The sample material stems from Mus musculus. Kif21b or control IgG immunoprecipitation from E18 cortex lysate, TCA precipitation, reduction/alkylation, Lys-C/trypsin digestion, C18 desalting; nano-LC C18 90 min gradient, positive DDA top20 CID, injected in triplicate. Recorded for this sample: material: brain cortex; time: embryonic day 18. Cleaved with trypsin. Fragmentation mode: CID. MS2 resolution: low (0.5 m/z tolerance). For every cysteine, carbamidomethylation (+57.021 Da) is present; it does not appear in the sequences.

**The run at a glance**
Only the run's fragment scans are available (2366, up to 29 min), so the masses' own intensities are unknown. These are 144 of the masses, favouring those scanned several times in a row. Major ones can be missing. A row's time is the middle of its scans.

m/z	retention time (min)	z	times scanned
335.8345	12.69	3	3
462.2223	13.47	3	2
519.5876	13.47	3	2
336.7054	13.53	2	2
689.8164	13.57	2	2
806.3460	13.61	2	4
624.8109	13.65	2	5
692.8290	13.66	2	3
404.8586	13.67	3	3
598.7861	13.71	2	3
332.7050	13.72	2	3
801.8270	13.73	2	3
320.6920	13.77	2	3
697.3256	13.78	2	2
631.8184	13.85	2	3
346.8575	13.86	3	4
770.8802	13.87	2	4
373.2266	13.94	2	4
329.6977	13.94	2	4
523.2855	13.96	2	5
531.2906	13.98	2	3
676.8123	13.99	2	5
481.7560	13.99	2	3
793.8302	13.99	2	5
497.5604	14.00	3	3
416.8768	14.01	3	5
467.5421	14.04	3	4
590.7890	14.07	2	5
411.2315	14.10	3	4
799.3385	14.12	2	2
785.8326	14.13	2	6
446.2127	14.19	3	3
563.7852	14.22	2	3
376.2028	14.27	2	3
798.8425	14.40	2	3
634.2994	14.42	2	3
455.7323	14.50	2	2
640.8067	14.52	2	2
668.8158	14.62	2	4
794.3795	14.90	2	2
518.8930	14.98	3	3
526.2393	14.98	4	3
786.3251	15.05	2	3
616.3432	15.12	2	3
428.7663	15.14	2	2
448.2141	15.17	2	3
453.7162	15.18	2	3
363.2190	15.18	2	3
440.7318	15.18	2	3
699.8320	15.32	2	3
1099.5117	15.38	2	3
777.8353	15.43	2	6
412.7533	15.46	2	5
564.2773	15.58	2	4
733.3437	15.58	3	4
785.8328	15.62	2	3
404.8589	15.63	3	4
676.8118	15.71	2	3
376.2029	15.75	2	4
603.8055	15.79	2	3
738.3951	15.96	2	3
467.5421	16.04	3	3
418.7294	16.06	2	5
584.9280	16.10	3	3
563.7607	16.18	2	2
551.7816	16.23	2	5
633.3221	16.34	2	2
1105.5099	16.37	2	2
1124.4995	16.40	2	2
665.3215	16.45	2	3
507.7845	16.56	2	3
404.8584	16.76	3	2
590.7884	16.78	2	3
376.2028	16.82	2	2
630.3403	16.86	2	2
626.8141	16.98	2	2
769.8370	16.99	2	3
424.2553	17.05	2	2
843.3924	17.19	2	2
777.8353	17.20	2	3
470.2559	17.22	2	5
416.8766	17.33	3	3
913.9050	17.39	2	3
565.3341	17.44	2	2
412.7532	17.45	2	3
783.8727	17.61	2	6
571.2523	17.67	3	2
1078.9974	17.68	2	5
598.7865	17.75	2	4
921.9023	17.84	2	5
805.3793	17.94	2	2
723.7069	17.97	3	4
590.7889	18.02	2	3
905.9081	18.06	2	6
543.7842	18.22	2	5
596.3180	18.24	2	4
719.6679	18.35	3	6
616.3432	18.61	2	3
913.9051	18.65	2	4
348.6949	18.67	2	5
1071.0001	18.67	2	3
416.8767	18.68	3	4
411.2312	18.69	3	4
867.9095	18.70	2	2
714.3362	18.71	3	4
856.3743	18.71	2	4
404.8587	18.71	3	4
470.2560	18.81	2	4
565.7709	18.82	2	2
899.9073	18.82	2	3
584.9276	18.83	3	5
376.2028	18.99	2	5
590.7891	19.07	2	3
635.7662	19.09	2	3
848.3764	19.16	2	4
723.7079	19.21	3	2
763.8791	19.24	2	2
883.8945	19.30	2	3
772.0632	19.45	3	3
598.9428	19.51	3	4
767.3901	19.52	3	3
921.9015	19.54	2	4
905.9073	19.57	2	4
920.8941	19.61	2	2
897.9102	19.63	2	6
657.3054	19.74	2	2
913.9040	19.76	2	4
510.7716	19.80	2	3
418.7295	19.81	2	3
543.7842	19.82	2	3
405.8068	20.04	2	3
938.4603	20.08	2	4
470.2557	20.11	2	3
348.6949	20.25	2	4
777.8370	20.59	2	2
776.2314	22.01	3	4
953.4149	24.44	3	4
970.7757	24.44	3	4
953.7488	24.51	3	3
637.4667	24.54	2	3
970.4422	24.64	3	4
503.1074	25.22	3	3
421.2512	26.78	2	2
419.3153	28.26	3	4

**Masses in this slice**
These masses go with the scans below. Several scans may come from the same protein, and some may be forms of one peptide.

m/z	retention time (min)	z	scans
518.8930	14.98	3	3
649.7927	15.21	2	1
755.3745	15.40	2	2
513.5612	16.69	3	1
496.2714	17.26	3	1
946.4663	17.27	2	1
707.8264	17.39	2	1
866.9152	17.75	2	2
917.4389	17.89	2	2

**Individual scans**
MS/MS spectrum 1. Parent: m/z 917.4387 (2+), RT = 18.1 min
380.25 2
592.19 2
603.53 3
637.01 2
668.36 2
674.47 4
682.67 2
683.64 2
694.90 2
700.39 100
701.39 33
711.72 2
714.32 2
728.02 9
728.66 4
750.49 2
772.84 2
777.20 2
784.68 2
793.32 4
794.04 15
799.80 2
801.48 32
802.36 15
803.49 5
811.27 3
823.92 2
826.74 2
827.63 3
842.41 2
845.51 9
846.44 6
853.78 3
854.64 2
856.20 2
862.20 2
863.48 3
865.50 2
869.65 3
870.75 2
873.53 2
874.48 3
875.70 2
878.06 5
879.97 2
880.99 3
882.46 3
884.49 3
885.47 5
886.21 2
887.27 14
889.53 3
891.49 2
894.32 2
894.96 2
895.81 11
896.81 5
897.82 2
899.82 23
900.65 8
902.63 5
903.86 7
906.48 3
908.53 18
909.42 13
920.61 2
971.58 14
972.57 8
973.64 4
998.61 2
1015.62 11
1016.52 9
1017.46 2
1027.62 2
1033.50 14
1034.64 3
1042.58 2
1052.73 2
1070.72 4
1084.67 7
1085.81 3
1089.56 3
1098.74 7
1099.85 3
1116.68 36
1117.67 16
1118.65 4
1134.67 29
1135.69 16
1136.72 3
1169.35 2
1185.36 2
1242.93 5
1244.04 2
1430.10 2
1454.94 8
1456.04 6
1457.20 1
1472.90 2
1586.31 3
Proposed peptide: TM(ox)MPDGTLGLTPPTTER [high, 85%]; alternatively TMM(ox)PDGTLGLTPPTTER [very low, 15%]
The doubt is over which residue is modified.
What each peak is (first sequence):
ion	m/z
y6	700.39
y7	801.48
y9	971.58
y10	1084.67
y14	1454.94
y14²⁺	728.02
b3	380.25
b7	750.49
b8	863.48
b10	1033.50
b11	1134.67
b8-H2O	845.51
b10-H2O	1015.62
b11-H2O	1116.68
prec-H2O²⁺	908.53
y6 iso1	701.39
y7 iso1	802.36
b8-H2O iso1	846.44
y9 iso1	972.57
b10-H2O iso1	1016.52
b10 iso1	1034.64
y10 iso1	1085.81
b11-H2O iso1	1117.67
b11 iso1	1135.69
y14 iso1	1456.04

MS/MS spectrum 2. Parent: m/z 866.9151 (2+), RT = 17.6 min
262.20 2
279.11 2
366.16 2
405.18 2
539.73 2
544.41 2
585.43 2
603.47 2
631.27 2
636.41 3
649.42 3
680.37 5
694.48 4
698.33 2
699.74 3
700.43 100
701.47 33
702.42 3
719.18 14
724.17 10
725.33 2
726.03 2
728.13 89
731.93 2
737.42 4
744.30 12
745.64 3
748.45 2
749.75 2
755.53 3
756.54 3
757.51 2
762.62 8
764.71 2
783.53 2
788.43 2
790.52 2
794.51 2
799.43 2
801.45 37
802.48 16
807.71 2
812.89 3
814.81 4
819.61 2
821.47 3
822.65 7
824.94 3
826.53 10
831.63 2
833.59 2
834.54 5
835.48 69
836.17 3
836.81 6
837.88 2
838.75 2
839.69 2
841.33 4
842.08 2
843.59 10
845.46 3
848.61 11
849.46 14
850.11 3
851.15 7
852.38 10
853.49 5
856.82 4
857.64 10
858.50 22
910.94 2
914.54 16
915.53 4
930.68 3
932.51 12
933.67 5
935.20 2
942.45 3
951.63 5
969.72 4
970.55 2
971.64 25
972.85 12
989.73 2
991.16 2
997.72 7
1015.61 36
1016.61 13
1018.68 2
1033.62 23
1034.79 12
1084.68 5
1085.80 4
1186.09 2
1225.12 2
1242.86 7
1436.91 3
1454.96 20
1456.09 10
Against scan 1, the neutral mass is about 101.05 Da lighter. Shared peaks include scan 1's y6, y7, y9, y10, y14 and y14²⁺. Shifted by that mass: scan 1's b7 to 649.42 (b6 here), b10 to 932.51 (b9 here), b11 to 1033.62 (b10 here).
Proposed peptide: M(ox)MPDGTLGLTPPTTER [low, 50%]; alternatively MM(ox)PDGTLGLTPPTTER [low, 45%]
The doubt is over which residue is modified.
What each peak is (first sequence):
ion	m/z
y3	405.18
y5	603.47
y6	700.43
y7	801.45
y8	914.54
y9	971.64
y10	1084.68
y12	1242.86
y14	1454.96
y14²⁺	728.13
b6	649.42
b9	932.51
b10	1033.62
y14-H2O	1436.91
y14-H2O²⁺	719.18
b6-H2O	631.27
b7-H2O	744.30
b10-H2O	1015.61
y6 iso1	701.47
y7 iso1	802.48
y8 iso1	915.53
b9 iso1	933.67
b10-H2O iso1	1016.61
b10 iso1	1034.79
y10 iso1	1085.80
y14 iso1	1456.09

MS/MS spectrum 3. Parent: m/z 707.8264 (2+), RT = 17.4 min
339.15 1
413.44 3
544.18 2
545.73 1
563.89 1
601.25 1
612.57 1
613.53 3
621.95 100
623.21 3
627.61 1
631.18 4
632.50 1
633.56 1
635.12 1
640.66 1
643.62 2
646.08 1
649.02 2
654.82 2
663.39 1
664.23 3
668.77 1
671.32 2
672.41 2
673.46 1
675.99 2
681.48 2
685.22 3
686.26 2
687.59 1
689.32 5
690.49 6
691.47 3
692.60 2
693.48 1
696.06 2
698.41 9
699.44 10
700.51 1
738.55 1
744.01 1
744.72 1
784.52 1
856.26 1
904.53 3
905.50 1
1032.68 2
Proposed peptide: TAPLQCISMAEGH [very high, 99%]
What each peak is:
ion	m/z
y4	413.44
y6	631.18
y8	904.53
y11²⁺	621.95
prec-H2O²⁺	698.41
y8 iso1	905.50

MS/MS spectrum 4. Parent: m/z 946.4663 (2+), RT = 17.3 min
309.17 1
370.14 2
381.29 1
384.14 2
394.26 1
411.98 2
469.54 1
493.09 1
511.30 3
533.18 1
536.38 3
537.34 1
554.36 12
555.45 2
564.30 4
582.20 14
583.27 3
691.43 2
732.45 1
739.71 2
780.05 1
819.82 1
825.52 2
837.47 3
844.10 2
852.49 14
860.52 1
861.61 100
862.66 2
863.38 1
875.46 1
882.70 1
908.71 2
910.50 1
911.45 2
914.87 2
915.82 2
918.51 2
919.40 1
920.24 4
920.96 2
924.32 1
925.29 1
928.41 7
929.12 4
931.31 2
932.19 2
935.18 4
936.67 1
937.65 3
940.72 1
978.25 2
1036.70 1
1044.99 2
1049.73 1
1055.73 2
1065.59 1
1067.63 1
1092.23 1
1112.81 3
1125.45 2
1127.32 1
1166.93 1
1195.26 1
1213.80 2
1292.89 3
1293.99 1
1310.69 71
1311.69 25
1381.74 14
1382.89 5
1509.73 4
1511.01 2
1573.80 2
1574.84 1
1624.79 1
Proposed peptide: GLPDGAAPTGTEYETLTAK [very high, 99%]
What each peak is:
ion	m/z
y7	825.52
y12	1310.69
y13	1381.74
y15	1509.73
y17²⁺	861.61
b6	511.30
b7	582.20
b10	837.47
y17-H2O²⁺	852.49
b7-H2O	564.30
a7	554.36
prec-H2O²⁺	937.65
b7 iso1	583.27
y12 iso1	1311.69
y13 iso1	1382.89

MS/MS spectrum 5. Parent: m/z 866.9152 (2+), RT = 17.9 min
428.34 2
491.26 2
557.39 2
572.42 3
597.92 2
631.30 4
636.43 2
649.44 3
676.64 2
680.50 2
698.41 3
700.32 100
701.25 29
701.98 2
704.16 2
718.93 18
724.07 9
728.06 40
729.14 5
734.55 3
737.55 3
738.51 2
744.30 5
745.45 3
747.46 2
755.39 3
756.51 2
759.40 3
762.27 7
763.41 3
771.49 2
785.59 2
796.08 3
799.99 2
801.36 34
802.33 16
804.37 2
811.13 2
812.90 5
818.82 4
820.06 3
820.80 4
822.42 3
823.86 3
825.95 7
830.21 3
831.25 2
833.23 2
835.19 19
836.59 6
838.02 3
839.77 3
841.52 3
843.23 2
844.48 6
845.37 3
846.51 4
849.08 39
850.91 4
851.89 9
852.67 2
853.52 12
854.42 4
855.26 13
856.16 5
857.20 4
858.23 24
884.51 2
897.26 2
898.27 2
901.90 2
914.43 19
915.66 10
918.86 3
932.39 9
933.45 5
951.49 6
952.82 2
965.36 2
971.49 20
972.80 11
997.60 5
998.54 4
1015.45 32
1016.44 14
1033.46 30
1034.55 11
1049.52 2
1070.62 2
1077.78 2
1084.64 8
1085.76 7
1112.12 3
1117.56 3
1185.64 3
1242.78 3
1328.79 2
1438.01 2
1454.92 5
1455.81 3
Compared with scan 1, this peptide measures about 101.05 Da lighter. The peaks in common include that scan's y6, y7, y9, y10 and y14²⁺. Moved by the same mass: scan 1's b8 to 762.27 (b7 here), b10 to 932.39 (b9 here), b11 to 1033.46 (b10 here).
Proposed peptide: M(ox)MPDGTLGLTPPTTER [low, 60%]; alternatively MM(ox)PDGTLGLTPPTTER [low, 40%]
The doubt is over which residue is modified.
What each peak is (first sequence):
ion	m/z
y6	700.32
y7	801.36
y8	914.43
y9	971.49
y10	1084.64
y11	1185.64
y14²⁺	728.06
b4	491.26
b7	762.27
b9	932.39
b10	1033.46
y14-H2O²⁺	718.93
b7-H2O	744.30
b10-H2O	1015.45
y6 iso1	701.25
b7 iso1	763.41
y7 iso1	802.33
b9 iso1	933.45
b10-H2O iso1	1016.44
b10 iso1	1034.55
y10 iso1	1085.76

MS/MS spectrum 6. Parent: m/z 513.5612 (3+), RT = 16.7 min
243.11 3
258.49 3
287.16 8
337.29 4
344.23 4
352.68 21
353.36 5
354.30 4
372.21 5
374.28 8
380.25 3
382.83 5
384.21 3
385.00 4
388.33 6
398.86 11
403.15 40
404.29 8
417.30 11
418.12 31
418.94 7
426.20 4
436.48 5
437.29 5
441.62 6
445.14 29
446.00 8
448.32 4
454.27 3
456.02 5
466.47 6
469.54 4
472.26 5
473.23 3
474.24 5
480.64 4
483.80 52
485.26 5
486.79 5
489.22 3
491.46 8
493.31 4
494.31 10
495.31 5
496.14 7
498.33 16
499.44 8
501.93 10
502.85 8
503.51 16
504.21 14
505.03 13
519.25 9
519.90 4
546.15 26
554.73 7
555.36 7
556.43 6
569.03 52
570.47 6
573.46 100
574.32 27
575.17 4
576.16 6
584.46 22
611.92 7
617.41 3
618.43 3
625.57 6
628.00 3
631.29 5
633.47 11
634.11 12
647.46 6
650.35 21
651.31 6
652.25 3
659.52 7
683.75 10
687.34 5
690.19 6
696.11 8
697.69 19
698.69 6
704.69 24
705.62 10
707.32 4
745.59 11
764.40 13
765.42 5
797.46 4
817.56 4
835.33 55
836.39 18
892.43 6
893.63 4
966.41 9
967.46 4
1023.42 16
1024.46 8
Proposed peptide: MGQMAMGGAMGINNR [very high, 99%]
What each peak is:
ion	m/z
y3	403.15
y5	573.46
y6²⁺	352.68
y9²⁺	445.14
y11²⁺	546.15
b4	448.32
b5	519.25
b6	650.35
b7	707.32
b8	764.40
b9	835.33
b9²⁺	418.12
b10	966.41
b10²⁺	483.80
b11	1023.42
b12²⁺	569.03
y4-H2O	498.33
b11-H2O²⁺	503.51
y14²⁺ or y6	704.69
y3 iso1	404.29
y5 iso1	574.32
b6 iso1	651.31
b8 iso1	765.42
b9 iso1	836.39
b10 iso1	967.46
b11 iso1	1024.46

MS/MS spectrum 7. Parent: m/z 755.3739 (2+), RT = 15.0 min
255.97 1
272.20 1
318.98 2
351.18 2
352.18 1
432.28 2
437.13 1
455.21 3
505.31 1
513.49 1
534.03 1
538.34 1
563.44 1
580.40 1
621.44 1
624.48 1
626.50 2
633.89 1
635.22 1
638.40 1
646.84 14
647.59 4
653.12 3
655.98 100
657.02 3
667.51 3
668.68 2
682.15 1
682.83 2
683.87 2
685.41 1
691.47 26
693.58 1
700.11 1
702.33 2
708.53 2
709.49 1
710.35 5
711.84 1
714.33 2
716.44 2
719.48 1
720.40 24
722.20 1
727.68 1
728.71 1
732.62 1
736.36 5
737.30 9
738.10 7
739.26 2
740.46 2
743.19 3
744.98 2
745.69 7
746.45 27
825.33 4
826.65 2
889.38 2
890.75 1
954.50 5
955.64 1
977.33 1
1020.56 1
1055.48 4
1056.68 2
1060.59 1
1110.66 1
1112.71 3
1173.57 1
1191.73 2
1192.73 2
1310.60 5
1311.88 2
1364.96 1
Against scan 4, the neutral mass is about 382.18 Da lighter. Shared peaks include that scan's y7 and y12. Shifted by that mass: scan 4's b10 to 455.21 (b6 here).
Proposed peptide: GAAPTGTEYETLTAK [very high, 99%]
What each peak is:
ion	m/z
y7	825.33
y8	954.50
y9	1055.48
y12	1310.60
y12²⁺	655.98
y13²⁺	691.47
b6	455.21
y12-H2O²⁺	646.84
prec-H2O²⁺	746.45
y8 iso1	955.64

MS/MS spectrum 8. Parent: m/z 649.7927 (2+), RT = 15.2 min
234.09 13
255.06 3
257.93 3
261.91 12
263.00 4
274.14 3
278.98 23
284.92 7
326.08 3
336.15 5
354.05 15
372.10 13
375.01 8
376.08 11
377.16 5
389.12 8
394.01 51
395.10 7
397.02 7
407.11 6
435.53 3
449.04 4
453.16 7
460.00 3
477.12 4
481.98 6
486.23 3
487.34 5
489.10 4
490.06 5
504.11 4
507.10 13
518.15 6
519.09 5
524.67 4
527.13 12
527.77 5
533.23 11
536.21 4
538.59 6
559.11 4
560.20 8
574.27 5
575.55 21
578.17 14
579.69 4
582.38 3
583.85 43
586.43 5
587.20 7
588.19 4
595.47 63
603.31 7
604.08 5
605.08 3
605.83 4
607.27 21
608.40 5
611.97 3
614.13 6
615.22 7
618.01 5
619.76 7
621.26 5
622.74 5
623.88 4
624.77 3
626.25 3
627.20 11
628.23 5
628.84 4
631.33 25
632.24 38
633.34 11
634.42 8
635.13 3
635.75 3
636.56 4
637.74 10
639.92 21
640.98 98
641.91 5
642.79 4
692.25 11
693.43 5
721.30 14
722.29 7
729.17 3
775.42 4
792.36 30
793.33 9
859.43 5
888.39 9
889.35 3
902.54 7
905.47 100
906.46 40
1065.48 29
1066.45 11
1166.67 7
Proposed peptide: GHDSPINAICTN [very high, 99%]
What each peak is:
ion	m/z
y2	234.09
y3	394.01
y4	507.10
y5	578.17
y6	692.25
b6	607.27
b7	721.30
b8	792.36
b9	905.47
b10	1065.48
b10²⁺	533.23
b11²⁺	583.85
y3-H2O	376.08
y5-H2O	560.20
b9-NH3	888.39
prec-H2O²⁺	640.98
y3 iso1	395.10
b6 iso1	608.40
y6 iso1	693.43
b7 iso1	722.29
b8 iso1	793.33
b9-NH3 iso1	889.35
b9 iso1	906.46
b10 iso1	1066.45

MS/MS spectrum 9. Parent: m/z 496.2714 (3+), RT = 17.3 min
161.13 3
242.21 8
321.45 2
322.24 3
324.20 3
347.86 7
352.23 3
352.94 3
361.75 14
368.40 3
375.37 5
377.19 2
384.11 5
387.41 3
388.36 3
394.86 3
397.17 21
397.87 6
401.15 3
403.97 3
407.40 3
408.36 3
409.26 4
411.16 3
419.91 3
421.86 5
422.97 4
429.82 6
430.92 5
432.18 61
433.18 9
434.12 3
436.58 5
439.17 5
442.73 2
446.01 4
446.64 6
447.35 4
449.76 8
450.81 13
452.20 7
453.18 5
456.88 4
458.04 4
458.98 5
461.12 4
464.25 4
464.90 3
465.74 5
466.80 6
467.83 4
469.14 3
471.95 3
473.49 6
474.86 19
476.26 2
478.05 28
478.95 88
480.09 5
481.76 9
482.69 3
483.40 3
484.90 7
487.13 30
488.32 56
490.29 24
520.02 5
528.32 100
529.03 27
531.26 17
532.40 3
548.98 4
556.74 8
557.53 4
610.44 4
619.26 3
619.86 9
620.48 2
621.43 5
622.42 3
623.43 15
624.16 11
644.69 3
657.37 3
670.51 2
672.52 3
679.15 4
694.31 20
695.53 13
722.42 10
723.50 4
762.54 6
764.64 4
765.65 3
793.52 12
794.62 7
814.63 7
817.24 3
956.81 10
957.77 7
Proposed peptide: LQPLAQAAYVGEAR [very high, 99%]
What each peak is:
ion	m/z
y4	432.18
y5	531.26
y6	694.31
y12²⁺	623.43
b2	242.21
b4	452.20
b7	722.42
b7²⁺	361.75
b8	793.52
b8²⁺	397.17
b9²⁺	478.95
b10²⁺	528.32
b11²⁺	556.74
prec-H2O³⁺	490.29
y4 iso1	433.18
y5 iso1	532.40
b7 iso1	723.50
b8 iso1	794.62

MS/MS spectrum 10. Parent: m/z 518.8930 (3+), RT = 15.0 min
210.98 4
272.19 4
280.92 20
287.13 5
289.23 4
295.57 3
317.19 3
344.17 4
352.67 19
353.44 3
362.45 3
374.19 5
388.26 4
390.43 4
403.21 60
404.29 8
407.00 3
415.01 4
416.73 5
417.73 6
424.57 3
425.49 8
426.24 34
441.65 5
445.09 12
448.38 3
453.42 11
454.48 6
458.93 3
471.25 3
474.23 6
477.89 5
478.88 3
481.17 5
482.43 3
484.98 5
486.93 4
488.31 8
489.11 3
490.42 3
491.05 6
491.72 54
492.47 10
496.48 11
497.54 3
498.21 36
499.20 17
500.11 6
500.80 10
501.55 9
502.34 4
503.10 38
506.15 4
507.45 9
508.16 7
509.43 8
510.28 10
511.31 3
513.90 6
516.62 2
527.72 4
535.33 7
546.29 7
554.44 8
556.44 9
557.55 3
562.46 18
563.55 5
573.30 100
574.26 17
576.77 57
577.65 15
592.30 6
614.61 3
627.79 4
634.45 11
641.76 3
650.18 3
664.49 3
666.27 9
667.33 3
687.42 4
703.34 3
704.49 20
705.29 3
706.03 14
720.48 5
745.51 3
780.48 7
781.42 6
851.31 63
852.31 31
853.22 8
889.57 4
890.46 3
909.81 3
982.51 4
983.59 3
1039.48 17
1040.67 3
Compared with scan 6, the neutral mass is about 16.00 Da heavier. Shared peaks include that scan's y3, y5, y6²⁺, y9²⁺ and y11²⁺. Moved by the same mass, divided by the ion's charge: scan 6's b6 to 666.27, b9 to 851.31, b9²⁺ to 426.24, b10²⁺ to 491.72, b11 to 1039.48.
Proposed peptide: MGQM(ox)AMGGAMGINNR [low, 55%]; alternatively MGQMAM(ox)GGAMGINNR [very low, 35%]; alternatively M(ox)GQMAMGGAMGINNR [very low, 10%]
The doubt is over which residue is modified.
What each peak is (first sequence):
ion	m/z
y3	403.21
y5	573.30
y6	704.49
y6²⁺	352.67
y7²⁺	388.26
y8²⁺	416.73
y9²⁺	445.09
y11²⁺	546.29
b3	317.19
b6	666.27
b9	851.31
b9²⁺	426.24
b10²⁺	491.72
b11	1039.48
b12²⁺	576.77
y4-H2O	498.21
y3 iso1	404.29
y5 iso1	574.26
b6 iso1	667.33
b9 iso1	852.31
b11 iso1	1040.67

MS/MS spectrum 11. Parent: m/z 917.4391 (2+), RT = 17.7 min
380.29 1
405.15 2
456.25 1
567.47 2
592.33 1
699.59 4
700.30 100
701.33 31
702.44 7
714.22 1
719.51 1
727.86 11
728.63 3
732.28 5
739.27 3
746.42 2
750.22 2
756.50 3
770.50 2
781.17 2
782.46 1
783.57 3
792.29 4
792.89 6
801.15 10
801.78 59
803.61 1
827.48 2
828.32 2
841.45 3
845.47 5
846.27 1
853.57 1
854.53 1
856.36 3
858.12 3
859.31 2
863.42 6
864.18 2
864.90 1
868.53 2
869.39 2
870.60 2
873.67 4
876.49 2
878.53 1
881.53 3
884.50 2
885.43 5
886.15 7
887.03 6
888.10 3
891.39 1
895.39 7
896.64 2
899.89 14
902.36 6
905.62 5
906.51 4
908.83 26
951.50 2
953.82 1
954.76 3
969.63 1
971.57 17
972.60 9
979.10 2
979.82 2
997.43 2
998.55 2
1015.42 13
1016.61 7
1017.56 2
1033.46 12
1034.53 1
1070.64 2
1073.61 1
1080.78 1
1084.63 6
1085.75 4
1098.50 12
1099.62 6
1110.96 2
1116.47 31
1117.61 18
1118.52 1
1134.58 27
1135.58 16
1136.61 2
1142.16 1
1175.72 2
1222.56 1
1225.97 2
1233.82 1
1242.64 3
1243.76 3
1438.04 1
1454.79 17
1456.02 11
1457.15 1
Same precursor as scan 1 and at about the same time. A modification may sit on another residue here, which would move the fragments between the two sites. Recurring here: scan 1's b8, b10, b11, y6, y9, y10, y14 and y14²⁺.
Proposed peptide: TMM(ox)PDGTLGLTPPTTER [low, 50%]; alternatively TM(ox)MPDGTLGLTPPTTER [low, 40%]
The doubt is over which residue is modified.
What each peak is (first sequence):
ion	m/z
y6	700.30
y9	971.57
y10	1084.63
y12	1242.64
y14	1454.79
y14²⁺	727.86
y15²⁺	801.78
b8	863.42
b10	1033.46
b11	1134.58
b7-H2O	732.28
b8-H2O	845.47
b9-H2O	902.36
b10-H2O	1015.42
b11-H2O	1116.47
y6 iso1	701.33
y9 iso1	972.60
b10-H2O iso1	1016.61
b10 iso1	1034.53
y10 iso1	1085.75
b11-H2O iso1	1117.61
b11 iso1	1135.58
y12 iso1	1243.76

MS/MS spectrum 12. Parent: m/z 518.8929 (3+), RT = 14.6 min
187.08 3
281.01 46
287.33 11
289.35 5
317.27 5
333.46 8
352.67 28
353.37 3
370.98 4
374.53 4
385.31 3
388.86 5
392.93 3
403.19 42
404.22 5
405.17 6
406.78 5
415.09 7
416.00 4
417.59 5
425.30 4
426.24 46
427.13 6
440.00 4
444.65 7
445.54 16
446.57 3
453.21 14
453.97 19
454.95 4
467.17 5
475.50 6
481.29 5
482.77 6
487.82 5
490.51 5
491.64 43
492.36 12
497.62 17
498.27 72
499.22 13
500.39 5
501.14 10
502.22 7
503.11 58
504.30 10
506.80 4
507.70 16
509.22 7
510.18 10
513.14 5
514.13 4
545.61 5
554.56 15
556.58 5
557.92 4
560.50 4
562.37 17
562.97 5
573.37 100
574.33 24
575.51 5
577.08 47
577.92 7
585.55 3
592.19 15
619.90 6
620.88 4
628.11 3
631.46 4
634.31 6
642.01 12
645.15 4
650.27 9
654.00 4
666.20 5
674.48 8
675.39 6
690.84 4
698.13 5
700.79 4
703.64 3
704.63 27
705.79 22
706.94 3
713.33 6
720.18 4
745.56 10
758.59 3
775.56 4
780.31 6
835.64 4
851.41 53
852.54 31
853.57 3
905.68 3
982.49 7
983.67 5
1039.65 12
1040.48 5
Relative to scan 6, the neutral mass is about 16.00 Da heavier. Shared peaks include scan 6's y3, y5, y6²⁺ and y9²⁺. Moved by the same mass, divided by the ion's charge: scan 6's b6 to 666.20, b8 to 780.31, b9 to 851.41, b9²⁺ to 426.24, b10 to 982.49.
Proposed peptide: MGQMAM(ox)GGAMGINNR [high, 95%]
What each peak is:
ion	m/z
y3	403.19
y5	573.37
y5²⁺	287.33
y6	704.63
y6²⁺	352.67
y7	775.56
y9²⁺	445.54
y11²⁺	554.56
b3	317.27
b6	666.20
b8	780.31
b9	851.41
b9²⁺	426.24
b10	982.49
b10²⁺	491.64
b11	1039.65
b12²⁺	577.08
y4-H2O	498.27
b5-H2O	501.14
y3 iso1	404.22
y4-H2O iso1	499.22
y5 iso1	574.33
b9 iso1	852.54
b10 iso1	983.67
b11 iso1	1040.48

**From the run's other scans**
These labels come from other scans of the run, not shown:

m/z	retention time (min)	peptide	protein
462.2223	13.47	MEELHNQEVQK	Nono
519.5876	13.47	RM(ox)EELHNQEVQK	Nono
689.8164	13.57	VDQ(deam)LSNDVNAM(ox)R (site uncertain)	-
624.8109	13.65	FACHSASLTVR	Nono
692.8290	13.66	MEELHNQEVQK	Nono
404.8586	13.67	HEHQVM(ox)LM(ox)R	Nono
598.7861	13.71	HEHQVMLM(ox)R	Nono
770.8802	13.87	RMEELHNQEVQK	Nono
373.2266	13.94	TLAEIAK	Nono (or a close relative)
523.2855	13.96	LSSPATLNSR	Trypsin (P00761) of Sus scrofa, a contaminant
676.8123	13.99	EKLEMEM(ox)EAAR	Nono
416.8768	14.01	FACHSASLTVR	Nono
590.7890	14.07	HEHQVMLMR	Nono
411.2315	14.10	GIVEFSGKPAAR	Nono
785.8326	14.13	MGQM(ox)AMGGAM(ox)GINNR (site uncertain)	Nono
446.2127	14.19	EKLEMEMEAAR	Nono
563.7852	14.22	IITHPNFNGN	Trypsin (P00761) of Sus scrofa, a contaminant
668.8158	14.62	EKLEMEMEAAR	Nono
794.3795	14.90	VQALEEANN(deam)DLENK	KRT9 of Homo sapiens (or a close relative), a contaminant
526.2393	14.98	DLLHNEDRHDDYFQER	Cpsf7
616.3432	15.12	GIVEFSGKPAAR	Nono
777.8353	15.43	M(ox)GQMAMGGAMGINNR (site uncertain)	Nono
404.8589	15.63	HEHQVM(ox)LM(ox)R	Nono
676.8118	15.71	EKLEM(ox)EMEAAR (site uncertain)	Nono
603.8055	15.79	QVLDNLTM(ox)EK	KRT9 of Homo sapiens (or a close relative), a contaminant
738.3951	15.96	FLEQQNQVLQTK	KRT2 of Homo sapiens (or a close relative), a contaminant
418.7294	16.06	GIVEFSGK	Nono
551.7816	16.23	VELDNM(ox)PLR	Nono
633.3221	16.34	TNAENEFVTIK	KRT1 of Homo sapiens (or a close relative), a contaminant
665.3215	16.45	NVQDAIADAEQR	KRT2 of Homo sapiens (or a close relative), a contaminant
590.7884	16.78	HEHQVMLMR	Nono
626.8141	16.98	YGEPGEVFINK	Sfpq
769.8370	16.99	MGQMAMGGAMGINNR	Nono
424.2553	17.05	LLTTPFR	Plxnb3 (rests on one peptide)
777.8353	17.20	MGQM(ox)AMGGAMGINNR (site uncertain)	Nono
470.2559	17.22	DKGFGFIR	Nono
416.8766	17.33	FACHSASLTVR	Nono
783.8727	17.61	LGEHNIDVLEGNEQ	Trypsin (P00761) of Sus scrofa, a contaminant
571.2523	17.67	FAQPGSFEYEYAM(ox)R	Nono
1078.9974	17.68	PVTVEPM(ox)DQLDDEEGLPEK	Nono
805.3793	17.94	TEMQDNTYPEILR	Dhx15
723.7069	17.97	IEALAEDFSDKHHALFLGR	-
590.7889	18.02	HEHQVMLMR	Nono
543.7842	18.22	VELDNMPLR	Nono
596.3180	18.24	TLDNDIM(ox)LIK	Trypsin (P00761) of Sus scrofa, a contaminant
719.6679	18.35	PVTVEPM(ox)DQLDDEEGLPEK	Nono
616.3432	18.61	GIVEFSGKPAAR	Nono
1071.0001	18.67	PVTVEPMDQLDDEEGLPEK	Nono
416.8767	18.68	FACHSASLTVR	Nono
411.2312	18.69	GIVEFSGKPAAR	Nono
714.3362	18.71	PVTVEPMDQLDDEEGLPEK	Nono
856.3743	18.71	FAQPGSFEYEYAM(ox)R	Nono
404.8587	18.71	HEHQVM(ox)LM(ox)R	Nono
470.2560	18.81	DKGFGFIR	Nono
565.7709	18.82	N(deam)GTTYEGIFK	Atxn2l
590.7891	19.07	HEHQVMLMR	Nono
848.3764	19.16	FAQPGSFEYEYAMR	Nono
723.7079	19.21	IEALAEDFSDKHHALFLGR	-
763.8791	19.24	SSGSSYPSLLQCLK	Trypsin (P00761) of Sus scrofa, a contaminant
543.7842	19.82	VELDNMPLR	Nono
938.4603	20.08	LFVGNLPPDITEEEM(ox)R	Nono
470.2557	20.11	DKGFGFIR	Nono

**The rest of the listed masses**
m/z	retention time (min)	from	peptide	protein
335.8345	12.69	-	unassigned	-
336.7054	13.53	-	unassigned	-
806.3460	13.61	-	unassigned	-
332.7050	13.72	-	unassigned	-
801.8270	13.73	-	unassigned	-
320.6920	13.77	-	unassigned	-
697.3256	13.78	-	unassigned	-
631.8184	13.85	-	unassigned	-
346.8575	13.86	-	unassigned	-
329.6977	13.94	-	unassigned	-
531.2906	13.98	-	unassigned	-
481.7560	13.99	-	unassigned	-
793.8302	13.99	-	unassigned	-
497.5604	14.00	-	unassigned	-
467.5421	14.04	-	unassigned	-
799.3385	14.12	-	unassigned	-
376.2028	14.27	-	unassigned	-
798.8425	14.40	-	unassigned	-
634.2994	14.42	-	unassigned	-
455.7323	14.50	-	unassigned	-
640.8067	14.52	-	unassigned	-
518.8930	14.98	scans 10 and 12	MGQMAM(ox)GGAMGINNR	Nono
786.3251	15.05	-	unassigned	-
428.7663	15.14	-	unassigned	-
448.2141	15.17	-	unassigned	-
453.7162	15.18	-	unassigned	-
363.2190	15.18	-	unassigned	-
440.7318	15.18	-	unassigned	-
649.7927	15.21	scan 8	GHDSPINAICTN	Kif21b
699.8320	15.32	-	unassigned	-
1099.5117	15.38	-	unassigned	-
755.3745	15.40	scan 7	GAAPTGTEYETLTAK	Kif21b
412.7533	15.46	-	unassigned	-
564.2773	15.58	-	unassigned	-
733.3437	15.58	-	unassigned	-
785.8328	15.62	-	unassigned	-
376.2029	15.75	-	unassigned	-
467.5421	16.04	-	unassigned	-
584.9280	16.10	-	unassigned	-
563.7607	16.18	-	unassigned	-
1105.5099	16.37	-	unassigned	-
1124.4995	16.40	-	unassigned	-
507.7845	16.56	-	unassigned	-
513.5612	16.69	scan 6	MGQMAMGGAMGINNR	Nono
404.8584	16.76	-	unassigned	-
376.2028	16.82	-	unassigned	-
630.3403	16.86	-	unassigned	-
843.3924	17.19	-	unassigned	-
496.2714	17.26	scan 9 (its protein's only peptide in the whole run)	LQPLAQAAYVGEAR	Pdcd7 (rests on one peptide)
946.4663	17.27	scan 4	GLPDGAAPTGTEYETLTAK	Kif21b
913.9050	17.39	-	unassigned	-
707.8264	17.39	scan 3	TAPLQCISMAEGH	Kif21b
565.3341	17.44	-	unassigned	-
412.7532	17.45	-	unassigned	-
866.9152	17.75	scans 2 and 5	M(ox)MPDGTLGLTPPTTER (site uncertain)	Nono
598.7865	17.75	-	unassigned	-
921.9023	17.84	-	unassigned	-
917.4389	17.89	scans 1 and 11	TM(ox)MPDGTLGLTPPTTER (site uncertain)	Nono
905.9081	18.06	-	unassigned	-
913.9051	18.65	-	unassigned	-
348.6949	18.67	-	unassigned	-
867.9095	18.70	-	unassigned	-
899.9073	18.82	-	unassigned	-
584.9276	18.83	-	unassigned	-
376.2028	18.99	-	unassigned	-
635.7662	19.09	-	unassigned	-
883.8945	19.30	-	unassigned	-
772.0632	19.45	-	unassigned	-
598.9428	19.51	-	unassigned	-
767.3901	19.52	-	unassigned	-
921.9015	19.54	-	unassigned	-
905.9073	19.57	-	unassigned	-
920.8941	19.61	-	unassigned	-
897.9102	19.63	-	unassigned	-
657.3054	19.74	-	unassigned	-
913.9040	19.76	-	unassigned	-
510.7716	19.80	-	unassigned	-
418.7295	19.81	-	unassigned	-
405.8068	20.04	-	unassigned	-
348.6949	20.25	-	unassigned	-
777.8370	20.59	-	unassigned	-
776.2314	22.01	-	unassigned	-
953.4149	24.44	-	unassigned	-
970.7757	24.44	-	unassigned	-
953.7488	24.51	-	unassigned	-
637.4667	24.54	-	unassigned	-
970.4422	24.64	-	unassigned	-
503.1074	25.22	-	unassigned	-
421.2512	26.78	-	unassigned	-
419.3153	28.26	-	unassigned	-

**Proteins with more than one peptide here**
- Scans 1, 2, 5, 6, 10, 11 and 12: 3 peptides of Non-POU domain-containing octamer-binding protein (Nono, Q99K48). These scans cover residues 386-400 and 420-436 of its 473 residues.
- Scans 3, 4, 7 and 8: 4 peptides of Kinesin-like protein KIF21B (Kif21b, Q9QXL1). These scans cover residues 251-269, 1297-1309 and 1587-1598 of its 1668 residues.